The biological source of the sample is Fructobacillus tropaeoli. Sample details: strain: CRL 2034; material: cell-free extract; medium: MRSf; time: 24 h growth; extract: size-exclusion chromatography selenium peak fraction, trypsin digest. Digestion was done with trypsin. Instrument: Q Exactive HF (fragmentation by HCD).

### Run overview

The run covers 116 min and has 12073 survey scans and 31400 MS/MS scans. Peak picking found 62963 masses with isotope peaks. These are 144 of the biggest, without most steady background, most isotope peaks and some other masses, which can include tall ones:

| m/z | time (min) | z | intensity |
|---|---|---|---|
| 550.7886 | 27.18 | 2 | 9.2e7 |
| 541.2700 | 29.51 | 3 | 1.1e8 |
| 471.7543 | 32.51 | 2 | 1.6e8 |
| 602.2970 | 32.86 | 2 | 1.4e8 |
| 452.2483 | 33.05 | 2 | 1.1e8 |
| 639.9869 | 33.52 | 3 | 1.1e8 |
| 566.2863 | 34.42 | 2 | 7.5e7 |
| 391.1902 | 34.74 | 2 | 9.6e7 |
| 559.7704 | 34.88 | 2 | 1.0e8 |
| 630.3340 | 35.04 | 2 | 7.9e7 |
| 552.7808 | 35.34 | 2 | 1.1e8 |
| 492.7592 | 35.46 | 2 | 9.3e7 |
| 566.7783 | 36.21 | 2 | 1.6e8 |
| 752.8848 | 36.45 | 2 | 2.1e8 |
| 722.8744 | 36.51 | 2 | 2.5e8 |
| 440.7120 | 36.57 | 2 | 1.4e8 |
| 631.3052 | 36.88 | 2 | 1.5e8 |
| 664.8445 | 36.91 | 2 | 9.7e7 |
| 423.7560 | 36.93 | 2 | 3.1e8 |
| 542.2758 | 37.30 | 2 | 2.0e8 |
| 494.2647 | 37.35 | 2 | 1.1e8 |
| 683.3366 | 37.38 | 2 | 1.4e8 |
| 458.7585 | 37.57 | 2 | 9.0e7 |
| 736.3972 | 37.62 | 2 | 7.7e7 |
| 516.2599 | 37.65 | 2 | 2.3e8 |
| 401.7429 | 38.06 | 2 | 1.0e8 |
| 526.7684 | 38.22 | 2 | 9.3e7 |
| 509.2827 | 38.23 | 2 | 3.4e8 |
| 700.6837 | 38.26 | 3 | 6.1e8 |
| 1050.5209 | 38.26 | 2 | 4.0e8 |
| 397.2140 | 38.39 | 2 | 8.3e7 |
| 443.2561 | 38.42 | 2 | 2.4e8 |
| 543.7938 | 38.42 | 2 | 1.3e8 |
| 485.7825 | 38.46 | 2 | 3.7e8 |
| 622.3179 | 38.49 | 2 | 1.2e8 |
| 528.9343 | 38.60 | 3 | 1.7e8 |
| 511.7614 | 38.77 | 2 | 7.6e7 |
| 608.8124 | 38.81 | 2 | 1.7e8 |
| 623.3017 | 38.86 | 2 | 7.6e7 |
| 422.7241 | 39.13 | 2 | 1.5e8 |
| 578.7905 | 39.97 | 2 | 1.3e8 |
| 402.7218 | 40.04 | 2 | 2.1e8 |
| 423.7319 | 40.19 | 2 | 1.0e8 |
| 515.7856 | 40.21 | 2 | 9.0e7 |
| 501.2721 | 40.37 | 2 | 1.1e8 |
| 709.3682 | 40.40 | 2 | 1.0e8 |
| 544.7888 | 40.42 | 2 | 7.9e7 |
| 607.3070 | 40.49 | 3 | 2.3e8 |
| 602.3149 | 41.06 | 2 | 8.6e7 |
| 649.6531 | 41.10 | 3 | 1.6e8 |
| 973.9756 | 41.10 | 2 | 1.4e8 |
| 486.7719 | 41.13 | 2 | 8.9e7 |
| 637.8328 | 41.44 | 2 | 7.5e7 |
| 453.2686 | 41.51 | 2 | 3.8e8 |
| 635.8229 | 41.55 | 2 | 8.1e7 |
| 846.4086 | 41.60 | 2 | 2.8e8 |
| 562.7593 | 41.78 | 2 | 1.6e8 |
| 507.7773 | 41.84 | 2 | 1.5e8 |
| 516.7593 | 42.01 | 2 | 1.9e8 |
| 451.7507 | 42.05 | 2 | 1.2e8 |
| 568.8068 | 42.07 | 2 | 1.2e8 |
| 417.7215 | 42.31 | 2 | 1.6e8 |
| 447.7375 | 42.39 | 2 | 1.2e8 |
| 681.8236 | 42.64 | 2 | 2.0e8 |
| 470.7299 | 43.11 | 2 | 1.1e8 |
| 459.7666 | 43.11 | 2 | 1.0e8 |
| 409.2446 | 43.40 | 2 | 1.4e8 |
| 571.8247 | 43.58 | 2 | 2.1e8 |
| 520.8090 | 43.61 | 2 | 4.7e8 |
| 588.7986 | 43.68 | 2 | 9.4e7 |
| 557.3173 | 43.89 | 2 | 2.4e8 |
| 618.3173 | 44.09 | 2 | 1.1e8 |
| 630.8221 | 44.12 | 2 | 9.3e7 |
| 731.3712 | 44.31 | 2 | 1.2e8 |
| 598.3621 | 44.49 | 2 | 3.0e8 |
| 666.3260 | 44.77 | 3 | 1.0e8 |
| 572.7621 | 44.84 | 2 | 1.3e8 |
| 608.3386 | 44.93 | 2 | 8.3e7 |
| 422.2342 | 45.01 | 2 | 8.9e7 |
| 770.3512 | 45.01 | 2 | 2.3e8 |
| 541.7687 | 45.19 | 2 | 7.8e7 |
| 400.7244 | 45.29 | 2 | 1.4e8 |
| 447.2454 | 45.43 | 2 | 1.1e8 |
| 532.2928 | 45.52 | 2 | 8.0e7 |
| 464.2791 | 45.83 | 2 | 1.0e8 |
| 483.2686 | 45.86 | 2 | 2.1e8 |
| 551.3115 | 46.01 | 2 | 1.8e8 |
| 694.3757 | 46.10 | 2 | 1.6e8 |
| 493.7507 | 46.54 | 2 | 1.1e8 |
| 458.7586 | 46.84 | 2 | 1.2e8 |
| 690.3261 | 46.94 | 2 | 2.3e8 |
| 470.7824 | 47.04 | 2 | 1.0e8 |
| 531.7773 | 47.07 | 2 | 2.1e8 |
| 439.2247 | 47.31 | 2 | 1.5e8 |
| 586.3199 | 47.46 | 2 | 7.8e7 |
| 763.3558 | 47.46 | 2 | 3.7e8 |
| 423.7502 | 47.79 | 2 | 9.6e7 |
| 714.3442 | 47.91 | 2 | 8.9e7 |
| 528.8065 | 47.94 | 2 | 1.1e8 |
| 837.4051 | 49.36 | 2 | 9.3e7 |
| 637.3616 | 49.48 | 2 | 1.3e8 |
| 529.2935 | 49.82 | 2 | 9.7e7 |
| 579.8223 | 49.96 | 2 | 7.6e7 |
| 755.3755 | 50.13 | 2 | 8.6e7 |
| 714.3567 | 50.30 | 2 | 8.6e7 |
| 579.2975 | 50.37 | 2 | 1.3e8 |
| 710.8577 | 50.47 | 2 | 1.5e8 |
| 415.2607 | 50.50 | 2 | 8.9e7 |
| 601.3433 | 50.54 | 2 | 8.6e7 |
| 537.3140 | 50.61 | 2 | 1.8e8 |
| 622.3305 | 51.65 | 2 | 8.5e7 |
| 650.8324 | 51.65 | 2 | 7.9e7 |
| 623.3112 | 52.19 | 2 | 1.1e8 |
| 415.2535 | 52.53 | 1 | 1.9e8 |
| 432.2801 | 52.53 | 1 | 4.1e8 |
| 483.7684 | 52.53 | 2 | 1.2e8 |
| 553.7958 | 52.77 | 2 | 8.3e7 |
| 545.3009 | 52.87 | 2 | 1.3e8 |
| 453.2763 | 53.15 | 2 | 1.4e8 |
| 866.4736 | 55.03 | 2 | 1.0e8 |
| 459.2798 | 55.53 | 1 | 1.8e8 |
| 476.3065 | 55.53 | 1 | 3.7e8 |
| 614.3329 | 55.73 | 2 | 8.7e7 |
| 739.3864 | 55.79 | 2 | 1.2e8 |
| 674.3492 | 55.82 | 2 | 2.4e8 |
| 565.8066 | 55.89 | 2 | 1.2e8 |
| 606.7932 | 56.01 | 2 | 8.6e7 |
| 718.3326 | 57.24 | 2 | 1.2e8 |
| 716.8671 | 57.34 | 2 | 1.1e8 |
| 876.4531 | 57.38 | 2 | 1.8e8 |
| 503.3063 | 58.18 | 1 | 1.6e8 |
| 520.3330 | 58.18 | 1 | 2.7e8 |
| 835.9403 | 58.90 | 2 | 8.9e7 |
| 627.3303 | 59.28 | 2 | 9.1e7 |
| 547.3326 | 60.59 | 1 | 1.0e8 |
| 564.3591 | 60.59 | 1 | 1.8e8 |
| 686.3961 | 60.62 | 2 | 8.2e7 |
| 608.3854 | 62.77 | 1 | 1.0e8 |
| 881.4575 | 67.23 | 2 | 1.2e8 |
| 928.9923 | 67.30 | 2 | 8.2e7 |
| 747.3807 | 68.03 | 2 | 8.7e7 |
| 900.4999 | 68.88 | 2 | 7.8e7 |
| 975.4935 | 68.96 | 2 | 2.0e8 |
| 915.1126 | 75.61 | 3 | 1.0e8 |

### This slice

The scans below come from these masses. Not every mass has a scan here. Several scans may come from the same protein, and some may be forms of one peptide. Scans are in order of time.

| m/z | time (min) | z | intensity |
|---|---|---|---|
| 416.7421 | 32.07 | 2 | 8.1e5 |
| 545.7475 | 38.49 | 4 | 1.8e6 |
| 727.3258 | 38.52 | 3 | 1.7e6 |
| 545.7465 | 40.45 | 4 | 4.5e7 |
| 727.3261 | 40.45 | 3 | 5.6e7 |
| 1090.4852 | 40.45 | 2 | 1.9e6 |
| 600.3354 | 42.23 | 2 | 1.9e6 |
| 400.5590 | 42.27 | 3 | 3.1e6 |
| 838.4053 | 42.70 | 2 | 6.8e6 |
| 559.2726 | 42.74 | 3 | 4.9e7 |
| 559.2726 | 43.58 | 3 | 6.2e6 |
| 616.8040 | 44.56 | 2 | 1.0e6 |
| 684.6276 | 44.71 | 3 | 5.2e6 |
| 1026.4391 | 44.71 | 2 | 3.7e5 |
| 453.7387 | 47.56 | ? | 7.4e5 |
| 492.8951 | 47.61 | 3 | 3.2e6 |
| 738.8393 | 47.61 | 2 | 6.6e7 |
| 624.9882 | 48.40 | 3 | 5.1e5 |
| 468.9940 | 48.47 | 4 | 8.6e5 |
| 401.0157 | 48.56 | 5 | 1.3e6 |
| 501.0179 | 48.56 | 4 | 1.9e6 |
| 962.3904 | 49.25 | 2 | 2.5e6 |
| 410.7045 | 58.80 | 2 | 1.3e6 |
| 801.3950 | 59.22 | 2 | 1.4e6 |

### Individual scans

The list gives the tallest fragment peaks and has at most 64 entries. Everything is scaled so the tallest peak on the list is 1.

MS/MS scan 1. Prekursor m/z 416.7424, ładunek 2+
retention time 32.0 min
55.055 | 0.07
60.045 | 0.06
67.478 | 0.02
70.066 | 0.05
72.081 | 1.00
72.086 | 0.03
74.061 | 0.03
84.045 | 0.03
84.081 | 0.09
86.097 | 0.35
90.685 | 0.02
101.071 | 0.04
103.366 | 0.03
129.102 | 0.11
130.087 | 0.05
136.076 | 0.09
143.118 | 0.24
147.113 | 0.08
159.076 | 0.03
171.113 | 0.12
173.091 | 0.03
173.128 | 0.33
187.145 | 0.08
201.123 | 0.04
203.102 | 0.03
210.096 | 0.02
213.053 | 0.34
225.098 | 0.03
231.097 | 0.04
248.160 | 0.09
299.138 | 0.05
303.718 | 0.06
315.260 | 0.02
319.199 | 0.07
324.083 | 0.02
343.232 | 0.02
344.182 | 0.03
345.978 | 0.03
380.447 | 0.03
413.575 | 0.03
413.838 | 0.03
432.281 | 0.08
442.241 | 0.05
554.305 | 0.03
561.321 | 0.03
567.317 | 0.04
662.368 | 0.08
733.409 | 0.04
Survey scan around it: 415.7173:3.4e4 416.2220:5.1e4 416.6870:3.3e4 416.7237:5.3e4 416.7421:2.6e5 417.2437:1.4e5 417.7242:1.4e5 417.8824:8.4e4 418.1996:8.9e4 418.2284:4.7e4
Possible sequences:
1. VATELATK, firm, 99%
From: Chaperone protein DnaK (dnaK, A0ABN9YJH5)
Ion assignments: y1 +K 147.113, y2 +T 248.160, y3 +A 319.199, y4 +L 432.281, y5 +E 561.321, y6 +T 662.368, y7 +A 733.409, b2 +VA 171.113, y1-H2O 129.102, y1-NH3 130.087, b6-H2O 567.317, a2 143.118, int AT 173.091, int TE-CO 203.102, int TE 231.097, int TEL 344.182, Imm-V 72.081, Imm-T 74.061, Imm-E-H2O 84.045, Imm-K-NH3 84.081, Imm-L/I 86.097

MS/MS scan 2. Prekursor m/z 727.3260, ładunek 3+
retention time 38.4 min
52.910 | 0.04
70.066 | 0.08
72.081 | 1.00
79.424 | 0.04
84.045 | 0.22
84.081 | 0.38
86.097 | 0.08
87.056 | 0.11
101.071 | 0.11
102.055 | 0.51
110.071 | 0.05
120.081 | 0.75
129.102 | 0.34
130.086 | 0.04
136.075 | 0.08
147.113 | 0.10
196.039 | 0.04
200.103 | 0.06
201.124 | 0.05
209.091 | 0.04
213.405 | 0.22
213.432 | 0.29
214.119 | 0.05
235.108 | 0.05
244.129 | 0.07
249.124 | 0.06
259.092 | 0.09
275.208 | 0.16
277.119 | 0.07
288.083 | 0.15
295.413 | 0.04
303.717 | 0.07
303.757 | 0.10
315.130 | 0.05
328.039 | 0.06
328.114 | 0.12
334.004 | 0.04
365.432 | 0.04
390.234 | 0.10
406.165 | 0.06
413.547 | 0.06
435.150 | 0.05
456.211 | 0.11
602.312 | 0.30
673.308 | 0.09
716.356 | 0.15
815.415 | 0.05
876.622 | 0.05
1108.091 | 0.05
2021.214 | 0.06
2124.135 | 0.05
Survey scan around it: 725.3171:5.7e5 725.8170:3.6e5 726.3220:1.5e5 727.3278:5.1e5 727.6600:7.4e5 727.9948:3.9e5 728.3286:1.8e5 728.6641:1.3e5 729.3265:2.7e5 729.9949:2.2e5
Possible sequences:
1. KDDNTVDGDFEEVNPDDKK, good, 90%
From: Chaperone protein DnaK (dnaK, A0ABN9YJH5)
Ion assignments: y1 +K 147.113, y2 +K 275.208, y3 +D 390.234, y5 +PD 602.312, y6 +N 716.356, y7 +V 815.415, b2 +KD 244.129, b6 673.308, y1-H2O 129.102, y1-NH3 130.086, int TV 201.124, int VN 214.119, int FE-CO 249.124, int EE 259.092, int FE 277.119, int DGD 288.083, int PDD 328.114, int DGDF 435.150, int PDDK 456.211, Imm-P 70.066, Imm-V 72.081, Imm-E-H2O 84.045, Imm-K-NH3 84.081, Imm-N 87.056, Imm-E 102.055, Imm-F 120.081

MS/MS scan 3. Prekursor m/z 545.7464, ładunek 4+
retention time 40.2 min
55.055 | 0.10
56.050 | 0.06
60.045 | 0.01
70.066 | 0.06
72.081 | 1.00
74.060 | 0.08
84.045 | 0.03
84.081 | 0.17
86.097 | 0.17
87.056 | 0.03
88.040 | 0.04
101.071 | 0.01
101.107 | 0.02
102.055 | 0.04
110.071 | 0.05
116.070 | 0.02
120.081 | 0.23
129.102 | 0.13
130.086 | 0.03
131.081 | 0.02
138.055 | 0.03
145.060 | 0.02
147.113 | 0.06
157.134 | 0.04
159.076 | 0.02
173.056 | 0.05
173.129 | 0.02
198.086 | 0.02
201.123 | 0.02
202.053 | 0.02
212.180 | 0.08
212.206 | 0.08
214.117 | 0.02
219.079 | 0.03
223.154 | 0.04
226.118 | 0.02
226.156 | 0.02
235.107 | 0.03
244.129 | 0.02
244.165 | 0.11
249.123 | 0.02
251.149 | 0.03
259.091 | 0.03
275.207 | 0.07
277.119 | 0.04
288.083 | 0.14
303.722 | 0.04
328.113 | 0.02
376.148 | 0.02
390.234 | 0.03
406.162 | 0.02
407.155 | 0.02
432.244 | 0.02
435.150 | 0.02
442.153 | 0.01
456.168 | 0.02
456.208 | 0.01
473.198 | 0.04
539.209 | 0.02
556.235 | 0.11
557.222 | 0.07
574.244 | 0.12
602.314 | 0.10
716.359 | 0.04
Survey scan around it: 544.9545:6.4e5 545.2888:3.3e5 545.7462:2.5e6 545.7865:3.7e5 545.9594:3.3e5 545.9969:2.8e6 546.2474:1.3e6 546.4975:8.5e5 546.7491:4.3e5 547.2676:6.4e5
The same neutral mass as scan 2, in a different charge state, but 2 min later. Shared peaks include scan 2's b2, y1, y2, y3, y5 and y6.
Possible sequences:
1. KDDNTVDGDFEEVNPDDKK, good, 90%
From: Chaperone protein DnaK (dnaK, A0ABN9YJH5)
Ion assignments: y1 +K 147.113, y1²⁺ 74.060, y2 +K 275.207, y3 +D 390.234, y5 +PD 602.314, y6 +N 716.359, y16⁴⁺ 456.208, b2 +KD 244.129, b4 +DN 473.198, b5 +T 574.244, y1-H2O 129.102, y1-NH3 130.086, b2-H2O 226.118, b4-NH3 456.168, b5-H2O 556.235, b5-NH3 557.222, a1 101.107, int DG-CO 145.060, int DG 173.056, int TV-CO 173.129, int TV 201.123, int VN 214.117, int FE-CO 249.123, int EE 259.091, int FE 277.119, int DGD 288.083, int PDD 328.113, int FEE 406.162, int DGDF 435.150, Imm-P 70.066, Imm-V 72.081, Imm-E-H2O 84.045, Imm-K-NH3 84.081, Imm-N 87.056, Imm-D 88.040, Imm-E 102.055, Imm-F 120.081

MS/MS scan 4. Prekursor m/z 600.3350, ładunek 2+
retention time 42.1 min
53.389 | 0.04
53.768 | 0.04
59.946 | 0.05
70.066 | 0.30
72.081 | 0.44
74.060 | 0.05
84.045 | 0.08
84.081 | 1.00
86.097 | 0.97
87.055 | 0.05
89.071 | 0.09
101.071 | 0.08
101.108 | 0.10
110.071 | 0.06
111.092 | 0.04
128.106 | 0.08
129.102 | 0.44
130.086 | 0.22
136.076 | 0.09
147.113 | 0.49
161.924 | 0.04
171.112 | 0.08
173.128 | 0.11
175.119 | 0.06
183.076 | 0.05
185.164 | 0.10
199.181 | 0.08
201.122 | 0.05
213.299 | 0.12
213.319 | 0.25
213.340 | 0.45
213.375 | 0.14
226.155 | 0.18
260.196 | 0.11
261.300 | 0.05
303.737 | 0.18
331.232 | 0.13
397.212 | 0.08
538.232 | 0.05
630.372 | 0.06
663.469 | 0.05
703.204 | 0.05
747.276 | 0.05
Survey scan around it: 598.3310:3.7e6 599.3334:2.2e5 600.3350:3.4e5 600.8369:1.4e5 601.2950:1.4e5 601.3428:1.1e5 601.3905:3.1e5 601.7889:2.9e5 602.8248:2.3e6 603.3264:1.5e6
Possible sequences:
1. KPTQDALDALK, firm, 99%
From: Chaperone protein DnaK (dnaK, A0ABN9YJH5)
Ion assignments: y1 +K 147.113, y2 +L 260.196, y3 +A 331.232, y6 +ALD 630.372, b2 +KP 226.155, y1-H2O 129.102, y1-NH3 130.086, a1 101.108, Imm-P 70.066, Imm-T 74.060, Imm-Q-NH3 84.045, Imm-K-NH3 84.081, Imm-L/I 86.097, Imm-Q 101.071

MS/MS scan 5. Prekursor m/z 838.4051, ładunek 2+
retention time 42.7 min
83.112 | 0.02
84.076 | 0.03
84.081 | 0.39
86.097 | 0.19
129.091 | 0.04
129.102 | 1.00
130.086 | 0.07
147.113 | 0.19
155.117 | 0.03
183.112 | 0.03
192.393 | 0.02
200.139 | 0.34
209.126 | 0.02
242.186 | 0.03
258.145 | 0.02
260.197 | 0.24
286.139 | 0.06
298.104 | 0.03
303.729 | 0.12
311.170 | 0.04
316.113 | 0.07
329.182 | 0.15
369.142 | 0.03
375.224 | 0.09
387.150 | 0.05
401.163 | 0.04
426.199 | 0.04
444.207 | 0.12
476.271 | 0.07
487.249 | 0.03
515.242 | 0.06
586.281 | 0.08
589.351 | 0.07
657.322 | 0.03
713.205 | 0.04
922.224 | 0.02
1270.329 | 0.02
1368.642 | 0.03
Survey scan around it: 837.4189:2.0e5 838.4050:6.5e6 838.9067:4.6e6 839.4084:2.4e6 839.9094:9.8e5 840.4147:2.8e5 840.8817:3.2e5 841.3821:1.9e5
Possible sequences:
1. AKEDAAAEDADLTDLK, firm, 99%
From: Chaperone protein DnaK (dnaK, A0ABN9YJH5)
Ion assignments: y1 +K 147.113, y2 +L 260.197, y3 +D 375.224, y4 +T 476.271, y5 +L 589.351, b2 +AK 200.139, b3 +E 329.182, b4 +D 444.207, b5 +A 515.242, b6 +A 586.281, b7 +A 657.322, y1-H2O 129.102, y1-NH3 130.086, y2-H2O 242.186, b2-NH3 183.112, b3-H2O 311.170, b4-H2O 426.199, a5 487.249, int KE 258.145, int EDA-H2O 298.104, int EDA 316.113, int EDAA 387.150, Imm-K-NH3 84.081, Imm-L/I 86.097

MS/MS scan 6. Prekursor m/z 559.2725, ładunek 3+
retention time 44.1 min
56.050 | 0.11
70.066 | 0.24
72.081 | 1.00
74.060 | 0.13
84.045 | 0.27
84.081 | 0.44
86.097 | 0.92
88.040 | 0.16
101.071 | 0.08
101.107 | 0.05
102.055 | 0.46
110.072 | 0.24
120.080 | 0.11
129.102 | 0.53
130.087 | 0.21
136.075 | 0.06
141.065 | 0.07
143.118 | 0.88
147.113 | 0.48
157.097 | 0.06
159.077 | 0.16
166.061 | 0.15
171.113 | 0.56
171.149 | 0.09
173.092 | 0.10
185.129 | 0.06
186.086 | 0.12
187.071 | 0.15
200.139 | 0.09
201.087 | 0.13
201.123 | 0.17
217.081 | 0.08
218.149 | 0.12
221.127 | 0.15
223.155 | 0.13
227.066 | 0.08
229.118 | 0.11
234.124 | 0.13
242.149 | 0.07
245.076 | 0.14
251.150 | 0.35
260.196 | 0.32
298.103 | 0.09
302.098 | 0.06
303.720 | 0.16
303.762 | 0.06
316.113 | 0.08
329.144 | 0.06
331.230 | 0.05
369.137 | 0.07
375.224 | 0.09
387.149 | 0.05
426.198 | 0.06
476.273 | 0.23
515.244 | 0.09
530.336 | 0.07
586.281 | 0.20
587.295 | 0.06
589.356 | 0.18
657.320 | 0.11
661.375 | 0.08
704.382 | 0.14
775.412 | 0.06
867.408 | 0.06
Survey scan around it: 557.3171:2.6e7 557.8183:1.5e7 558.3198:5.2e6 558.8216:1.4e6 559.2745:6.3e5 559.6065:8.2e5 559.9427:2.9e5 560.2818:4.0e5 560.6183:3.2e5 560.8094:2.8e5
Same neutral mass as scan 5, in a different charge state. Recurring here: scan 5's b5, b6, b7, y1, y2, y3, y4 and y5.
Possible sequences:
1. AKEDAAAEDADLTDLK, firm, 99%
From: Chaperone protein DnaK (dnaK, A0ABN9YJH5)
Ion assignments: y1 +K 147.113, y1²⁺ 74.060, y2 +L 260.196, y3 +D 375.224, y4 +T 476.273, y5 +L 589.356, y6 +D 704.382, y7 +A 775.412, b2 +AK 200.139, b5 +EDA 515.244, b6 +A 586.281, b7 +A 657.320, y1-H2O 129.102, y1-NH3 130.087, b4-H2O 426.198, int EDA-H2O 298.103, int DAD 302.098, int EDA 316.113, int DAAA 329.144, int EDAA 387.149, Imm-E-H2O 84.045, Imm-K-NH3 84.081, Imm-L/I 86.097, Imm-D 88.040, Imm-K 101.107, Imm-E 102.055

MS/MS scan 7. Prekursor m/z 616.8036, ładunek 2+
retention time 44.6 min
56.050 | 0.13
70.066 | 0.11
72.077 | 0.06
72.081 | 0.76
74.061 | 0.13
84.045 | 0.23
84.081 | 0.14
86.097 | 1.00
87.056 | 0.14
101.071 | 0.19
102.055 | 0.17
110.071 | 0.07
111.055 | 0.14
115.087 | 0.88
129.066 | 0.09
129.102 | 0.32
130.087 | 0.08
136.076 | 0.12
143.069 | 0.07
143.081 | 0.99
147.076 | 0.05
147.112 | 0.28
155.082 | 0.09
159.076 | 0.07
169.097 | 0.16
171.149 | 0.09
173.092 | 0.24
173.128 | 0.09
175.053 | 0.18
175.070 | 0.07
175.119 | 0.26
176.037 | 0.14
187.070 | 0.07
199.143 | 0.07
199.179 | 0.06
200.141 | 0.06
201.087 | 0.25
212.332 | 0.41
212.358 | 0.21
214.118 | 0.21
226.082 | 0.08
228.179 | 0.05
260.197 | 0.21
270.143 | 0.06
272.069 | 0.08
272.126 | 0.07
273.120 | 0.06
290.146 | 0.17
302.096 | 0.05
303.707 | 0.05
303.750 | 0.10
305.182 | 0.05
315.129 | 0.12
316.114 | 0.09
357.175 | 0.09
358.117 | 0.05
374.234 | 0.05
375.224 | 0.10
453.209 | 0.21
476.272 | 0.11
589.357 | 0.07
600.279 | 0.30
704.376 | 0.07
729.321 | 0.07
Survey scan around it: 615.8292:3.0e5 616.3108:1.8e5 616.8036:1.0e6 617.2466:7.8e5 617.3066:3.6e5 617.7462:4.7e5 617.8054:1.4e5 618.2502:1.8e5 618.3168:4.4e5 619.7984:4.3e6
Compared with scan 5, the neutral mass is about 443.20 Da lighter. Shared peaks include that scan's y1, y2, y3, y4 and y5. Moved by the same mass: scan 5's b6 to 143.081 (b2 here), b7 to 214.118 (b3 here).
Possible sequences:
1. AAAEDADLTDLK, firm, 99%
From: Chaperone protein DnaK (dnaK, A0ABN9YJH5)
Ion assignments: y1 +K 147.112, y2 +L 260.197, y3 +D 375.224, y4 +T 476.272, y5 +L 589.357, y6 +D 704.376, b2 +AA 143.081, b3 +A 214.118, y1-H2O 129.102, y1-NH3 130.087, a2 115.087, int AAE 272.126, int DAD 302.096, int AED 316.114, Imm-T 74.061, Imm-E-H2O 84.045, Imm-K-NH3 84.081, Imm-L/I 86.097, Imm-E 102.055

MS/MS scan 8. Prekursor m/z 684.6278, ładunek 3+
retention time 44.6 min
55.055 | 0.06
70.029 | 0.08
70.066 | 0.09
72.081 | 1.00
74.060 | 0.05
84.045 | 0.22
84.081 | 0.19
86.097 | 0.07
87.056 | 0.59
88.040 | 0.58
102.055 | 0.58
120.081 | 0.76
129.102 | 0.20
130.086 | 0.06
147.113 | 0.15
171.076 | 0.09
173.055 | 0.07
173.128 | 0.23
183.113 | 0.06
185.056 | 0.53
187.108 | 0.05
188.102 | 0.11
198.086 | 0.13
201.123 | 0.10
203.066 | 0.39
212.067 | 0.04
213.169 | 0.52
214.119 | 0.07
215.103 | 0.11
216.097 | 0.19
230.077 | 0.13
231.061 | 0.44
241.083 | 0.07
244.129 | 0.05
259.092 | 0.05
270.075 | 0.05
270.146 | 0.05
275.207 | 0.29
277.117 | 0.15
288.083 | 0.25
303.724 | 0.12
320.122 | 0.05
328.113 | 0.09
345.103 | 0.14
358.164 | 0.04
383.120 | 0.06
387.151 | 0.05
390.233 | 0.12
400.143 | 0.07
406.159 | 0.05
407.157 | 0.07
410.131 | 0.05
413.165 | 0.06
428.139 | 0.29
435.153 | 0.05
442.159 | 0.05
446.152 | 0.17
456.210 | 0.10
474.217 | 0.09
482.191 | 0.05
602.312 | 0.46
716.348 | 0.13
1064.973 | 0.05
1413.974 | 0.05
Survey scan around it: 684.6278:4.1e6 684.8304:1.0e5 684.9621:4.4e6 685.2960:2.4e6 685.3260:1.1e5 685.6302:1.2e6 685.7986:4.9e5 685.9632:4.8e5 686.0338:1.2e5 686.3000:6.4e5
Compared with scan 2, this peptide measures about 128.09 Da lighter. The peaks in common include scan 2's y1, y2, y3 and y5.
Possible sequences:
1. DDNTVDGDFEEVNPDDKK, good, 90%
From: Chaperone protein DnaK (dnaK, A0ABN9YJH5)
Ion assignments: y1 +K 147.113, y1²⁺ 74.060, y2 +K 275.207, y3 +D 390.233, y5 +PD 602.312, b2 +DD 231.061, b3 +N 345.103, b4 +T 446.152, y1-H2O 129.102, y1-NH3 130.086, y3-NH3²⁺ 187.108, y4-H2O²⁺ 244.129, b4-H2O 428.139, a1 88.040, a2 203.066, int DG 173.055, int TV-CO 173.128, int TV-H2O 183.113, int NT-CO 188.102, int NT-H2O 198.086, int TV 201.123, int VN 214.119, int VD 215.103, int NT 216.097, int DN 230.077, int EE-H2O 241.083, int EE 259.092, int FE 277.117, int DGD 288.083, int GDF 320.122, int PDD 328.113, int VDGD 387.151, int FEE 406.159, int DGDF 435.153, int NPDD 442.159, int PDDK 456.210, Imm-P 70.066, Imm-V 72.081, Imm-E-H2O 84.045, Imm-K-NH3 84.081, Imm-N 87.056, Imm-E 102.055, Imm-F 120.081

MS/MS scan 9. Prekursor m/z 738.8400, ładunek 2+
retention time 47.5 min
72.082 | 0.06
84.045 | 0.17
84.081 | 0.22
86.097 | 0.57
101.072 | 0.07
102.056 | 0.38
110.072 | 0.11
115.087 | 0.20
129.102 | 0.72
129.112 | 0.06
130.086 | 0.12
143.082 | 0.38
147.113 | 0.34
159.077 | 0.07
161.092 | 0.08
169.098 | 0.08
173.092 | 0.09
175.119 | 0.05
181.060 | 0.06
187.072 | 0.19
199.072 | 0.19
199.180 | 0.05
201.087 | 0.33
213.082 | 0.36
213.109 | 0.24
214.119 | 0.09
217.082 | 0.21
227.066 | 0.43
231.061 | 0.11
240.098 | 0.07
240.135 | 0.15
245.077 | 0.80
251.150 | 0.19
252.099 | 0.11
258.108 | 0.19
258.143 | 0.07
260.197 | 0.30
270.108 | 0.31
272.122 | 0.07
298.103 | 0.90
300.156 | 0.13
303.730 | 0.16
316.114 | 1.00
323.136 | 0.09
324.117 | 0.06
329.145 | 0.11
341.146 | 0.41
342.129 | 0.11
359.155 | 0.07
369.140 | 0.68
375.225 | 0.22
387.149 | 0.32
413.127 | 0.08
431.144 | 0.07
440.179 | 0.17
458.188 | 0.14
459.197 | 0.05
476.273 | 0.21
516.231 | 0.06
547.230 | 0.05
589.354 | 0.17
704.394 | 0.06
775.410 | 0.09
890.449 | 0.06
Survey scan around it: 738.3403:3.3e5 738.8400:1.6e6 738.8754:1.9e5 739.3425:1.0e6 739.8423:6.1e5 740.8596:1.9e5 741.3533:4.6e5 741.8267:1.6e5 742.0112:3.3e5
Relative to scan 5, this peptide measures about 199.13 Da lighter. Recurring here: that scan's y1, y2, y3, y4 and y5. Shifted by that mass: scan 5's b4 to 245.077 (b2 here), b5 to 316.114 (b3 here), b6 to 387.149 (b4 here), b7 to 458.188 (b5 here).
Possible sequences:
1. EDAAAEDADLTDLK, firm, 99%
From: Chaperone protein DnaK (dnaK, A0ABN9YJH5)
Ion assignments: y1 +K 147.113, y2 +L 260.197, y3 +D 375.225, y4 +T 476.273, y5 +L 589.354, y7 +AD 775.410, y8 +D 890.449, b2 +ED 245.077, b3 +A 316.114, b4 +A 387.149, b5 +A 458.188, y1-H2O 129.102, y1-NH3 130.086, b2-H2O 227.066, b3-H2O 298.103, b4-H2O 369.140, b5-H2O 440.179, a1 102.056, a2 217.082, a4 359.155, int AA-CO 115.087, int AA 143.082, int DA-CO 159.077, int AE-CO 173.092, int DA 187.072, int AE 201.087, int AAA 214.119, int DAA 258.108, int AAE 272.122, int ADL 300.156, int DAAA 329.145, int EDAD 431.144, Imm-E-H2O 84.045, Imm-K-NH3 84.081, Imm-L/I 86.097

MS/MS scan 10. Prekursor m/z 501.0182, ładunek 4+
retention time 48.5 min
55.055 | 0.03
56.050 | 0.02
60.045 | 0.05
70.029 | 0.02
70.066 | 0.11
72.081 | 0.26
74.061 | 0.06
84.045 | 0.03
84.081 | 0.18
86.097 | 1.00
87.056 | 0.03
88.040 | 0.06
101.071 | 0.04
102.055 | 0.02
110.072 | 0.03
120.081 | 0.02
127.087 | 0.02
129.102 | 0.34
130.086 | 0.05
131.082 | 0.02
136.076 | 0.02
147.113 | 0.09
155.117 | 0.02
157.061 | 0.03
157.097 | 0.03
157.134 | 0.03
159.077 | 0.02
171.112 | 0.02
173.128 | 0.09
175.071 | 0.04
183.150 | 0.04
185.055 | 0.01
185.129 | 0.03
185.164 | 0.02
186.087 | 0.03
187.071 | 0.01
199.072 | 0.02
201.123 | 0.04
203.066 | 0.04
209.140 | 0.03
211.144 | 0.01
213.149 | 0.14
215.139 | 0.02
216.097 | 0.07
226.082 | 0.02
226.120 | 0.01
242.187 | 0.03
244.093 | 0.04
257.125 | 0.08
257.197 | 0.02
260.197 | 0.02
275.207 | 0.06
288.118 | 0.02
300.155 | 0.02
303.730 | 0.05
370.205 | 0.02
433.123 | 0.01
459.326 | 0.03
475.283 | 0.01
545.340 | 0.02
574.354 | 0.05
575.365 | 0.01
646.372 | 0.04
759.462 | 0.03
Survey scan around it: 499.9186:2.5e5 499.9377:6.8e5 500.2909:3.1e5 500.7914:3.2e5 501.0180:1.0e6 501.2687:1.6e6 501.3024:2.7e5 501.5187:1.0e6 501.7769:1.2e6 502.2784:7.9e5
Possible sequences:
1. LSDDDKKPTQDALDALKK, good, 90%
From: Chaperone protein DnaK (dnaK, A0ABN9YJH5)
Ion assignments: y1 +K 147.113, y1²⁺ 74.061, y2 +K 275.207, y4 +AL 459.326, y5 +D 574.354, b2 +LS 201.123, y1-H2O 129.102, y1-NH3 130.086, y2-H2O 257.197, a2 173.128, int AL-CO 157.134, int DA-CO 159.077, int SD-CO 175.071, int SD-H2O 185.055, int AL 185.129, int DA 187.071, int SD 203.066, int QD-CO 216.097, int LK 242.187, int QD 244.093, int DAL 300.155, Imm-S 60.045, Imm-P 70.066, Imm-Q-NH3 84.045, Imm-K-NH3 84.081, Imm-L/I 86.097, Imm-D 88.040, Imm-Q 101.071

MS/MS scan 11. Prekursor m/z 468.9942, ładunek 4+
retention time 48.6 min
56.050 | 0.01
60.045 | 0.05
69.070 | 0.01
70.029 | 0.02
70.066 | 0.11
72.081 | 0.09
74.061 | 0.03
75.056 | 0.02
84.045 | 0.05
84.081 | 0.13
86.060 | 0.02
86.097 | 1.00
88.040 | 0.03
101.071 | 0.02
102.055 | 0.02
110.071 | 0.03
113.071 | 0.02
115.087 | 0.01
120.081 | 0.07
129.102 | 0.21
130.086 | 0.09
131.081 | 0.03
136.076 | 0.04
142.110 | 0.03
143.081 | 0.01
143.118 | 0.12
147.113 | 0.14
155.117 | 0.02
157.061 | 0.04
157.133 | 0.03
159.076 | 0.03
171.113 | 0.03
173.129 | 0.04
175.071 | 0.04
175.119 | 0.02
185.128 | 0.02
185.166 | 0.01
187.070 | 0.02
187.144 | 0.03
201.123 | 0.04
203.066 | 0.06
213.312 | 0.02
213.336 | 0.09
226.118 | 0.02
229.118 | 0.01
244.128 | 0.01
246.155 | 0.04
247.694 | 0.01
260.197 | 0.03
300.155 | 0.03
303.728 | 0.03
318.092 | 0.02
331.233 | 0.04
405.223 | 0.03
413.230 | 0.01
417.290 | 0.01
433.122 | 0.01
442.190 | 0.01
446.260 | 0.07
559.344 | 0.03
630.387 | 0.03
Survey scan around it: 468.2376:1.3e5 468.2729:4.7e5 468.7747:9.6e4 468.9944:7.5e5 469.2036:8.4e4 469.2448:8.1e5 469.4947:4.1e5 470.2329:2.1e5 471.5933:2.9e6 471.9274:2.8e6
Against scan 10, the neutral mass is about 128.10 Da lighter. The peaks in common include scan 10's b2, y1 and y1²⁺. Shifted by that mass: scan 10's y4 to 331.233 (y3 here), y5 to 446.260 (y4 here).
Possible sequences:
1. LSDDDKKPTQDALDALK, good, 90%
From: Chaperone protein DnaK (dnaK, A0ABN9YJH5)
Ion assignments: y1 +K 147.113, y1²⁺ 74.061, y2 +L 260.197, y3 +A 331.233, y4 +D 446.260, y5 +L 559.344, y6 +A 630.387, b2 +LS 201.123, y1-H2O 129.102, y1-NH3 130.086, a2 173.129, int AL-CO 157.133, int DA-CO 159.076, int SD-CO 175.071, int AL 185.128, int DA 187.070, int SD 203.066, int LD 229.118, int DK 244.128, int DAL 300.155, int SDD 318.092, int SDDD 433.122, int PTQD 442.190, Imm-S 60.045, Imm-P 70.066, Imm-Q-NH3 84.045, Imm-K-NH3 84.081, Imm-L/I 86.097, Imm-D 88.040, Imm-Q 101.071

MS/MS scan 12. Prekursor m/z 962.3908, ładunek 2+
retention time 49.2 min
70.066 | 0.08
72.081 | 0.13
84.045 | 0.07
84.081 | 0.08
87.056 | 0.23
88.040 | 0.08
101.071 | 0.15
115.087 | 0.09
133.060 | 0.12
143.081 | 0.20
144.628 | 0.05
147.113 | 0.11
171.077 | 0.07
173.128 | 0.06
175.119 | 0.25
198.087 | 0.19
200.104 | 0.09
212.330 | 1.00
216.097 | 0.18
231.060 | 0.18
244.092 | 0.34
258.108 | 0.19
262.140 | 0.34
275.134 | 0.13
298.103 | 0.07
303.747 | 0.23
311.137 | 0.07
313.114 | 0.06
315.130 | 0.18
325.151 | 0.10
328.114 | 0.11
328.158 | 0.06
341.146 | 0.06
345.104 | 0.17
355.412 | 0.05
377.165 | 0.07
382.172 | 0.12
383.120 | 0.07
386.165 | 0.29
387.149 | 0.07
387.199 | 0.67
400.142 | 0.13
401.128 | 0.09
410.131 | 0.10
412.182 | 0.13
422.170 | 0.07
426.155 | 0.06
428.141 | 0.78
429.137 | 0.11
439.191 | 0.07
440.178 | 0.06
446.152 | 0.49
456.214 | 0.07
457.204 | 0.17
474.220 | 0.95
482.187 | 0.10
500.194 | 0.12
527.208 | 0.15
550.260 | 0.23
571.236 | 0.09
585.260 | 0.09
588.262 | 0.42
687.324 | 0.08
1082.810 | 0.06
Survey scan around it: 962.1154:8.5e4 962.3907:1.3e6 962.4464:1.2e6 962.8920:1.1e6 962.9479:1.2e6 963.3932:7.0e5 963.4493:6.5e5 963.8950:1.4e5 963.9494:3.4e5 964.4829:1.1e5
Relative to scan 8, the neutral mass is about 128.09 Da lighter. Recurring here: scan 8's b2, b3, b4 and y1. Shifted by that mass: scan 8's y3 to 262.140 (y2 here), y5 to 474.220 (y4 here).
Possible sequences:
1. DDNTVDGDFEEVNPDDK, firm, 99%
From: Chaperone protein DnaK (dnaK, A0ABN9YJH5)
Ion assignments: y1 +K 147.113, y2 +D 262.140, y3 +D 377.165, y4 +P 474.220, y5 +N 588.262, y6 +V 687.324, b2 +DD 231.060, b3 +N 345.104, b4 +T 446.152, y5-NH3 571.236, b4-H2O 428.141, b5-H2O 527.208, a1 88.040, int PDD 328.114, int VDGD 387.149, Imm-P 70.066, Imm-V 72.081, Imm-E-H2O 84.045, Imm-K-NH3 84.081, Imm-N 87.056
Probable co-eluting peptide: AADQAQASEFINQYPDR, charge 2, m/z 962.45; its peaks: b2 143.081, y1 175.119, b3 258.108, b4 386.165, y3 387.199, b5 457.204, y4 550.260, b6 585.260

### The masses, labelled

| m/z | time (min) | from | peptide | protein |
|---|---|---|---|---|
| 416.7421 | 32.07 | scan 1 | VATELATK | dnaK |
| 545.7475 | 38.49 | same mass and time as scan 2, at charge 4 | KDDNTVDGDFEEVNPDDKK | dnaK |
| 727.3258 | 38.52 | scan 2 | KDDNTVDGDFEEVNPDDKK | dnaK |
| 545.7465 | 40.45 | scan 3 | KDDNTVDGDFEEVNPDDKK | dnaK |
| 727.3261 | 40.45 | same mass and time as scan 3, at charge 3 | KDDNTVDGDFEEVNPDDKK | dnaK |
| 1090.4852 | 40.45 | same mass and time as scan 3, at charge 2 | KDDNTVDGDFEEVNPDDKK | dnaK |
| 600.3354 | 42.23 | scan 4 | KPTQDALDALK | dnaK |
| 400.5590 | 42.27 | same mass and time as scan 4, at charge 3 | KPTQDALDALK | dnaK |
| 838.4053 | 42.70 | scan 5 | AKEDAAAEDADLTDLK | dnaK |
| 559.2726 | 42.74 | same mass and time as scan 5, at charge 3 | AKEDAAAEDADLTDLK | dnaK |
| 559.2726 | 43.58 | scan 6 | AKEDAAAEDADLTDLK | dnaK |
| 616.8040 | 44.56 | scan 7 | AAAEDADLTDLK | dnaK |
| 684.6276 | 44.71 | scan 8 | DDNTVDGDFEEVNPDDKK | dnaK |
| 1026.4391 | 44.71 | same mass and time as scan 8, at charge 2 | DDNTVDGDFEEVNPDDKK | dnaK |
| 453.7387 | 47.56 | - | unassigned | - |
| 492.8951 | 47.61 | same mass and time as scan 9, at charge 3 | EDAAAEDADLTDLK | dnaK |
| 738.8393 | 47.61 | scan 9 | EDAAAEDADLTDLK | dnaK |
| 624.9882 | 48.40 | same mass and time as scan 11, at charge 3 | LSDDDKKPTQDALDALK | dnaK |
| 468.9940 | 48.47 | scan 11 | LSDDDKKPTQDALDALK | dnaK |
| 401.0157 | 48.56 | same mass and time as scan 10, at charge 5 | LSDDDKKPTQDALDALKK | dnaK |
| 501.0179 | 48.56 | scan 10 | LSDDDKKPTQDALDALKK | dnaK |
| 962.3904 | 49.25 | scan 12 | DDNTVDGDFEEVNPDDK | dnaK |
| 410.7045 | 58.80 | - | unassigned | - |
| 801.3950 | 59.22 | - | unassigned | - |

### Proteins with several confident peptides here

- Scans 1, 2, 3, 4, 5, 6, 7, 8, 9, 10, 11 and 12: 10 peptides of Chaperone protein DnaK (dnaK, A0ABN9YJH5). These scans cover residues 528-561, 570-577 and 597-615 of its 615 residues.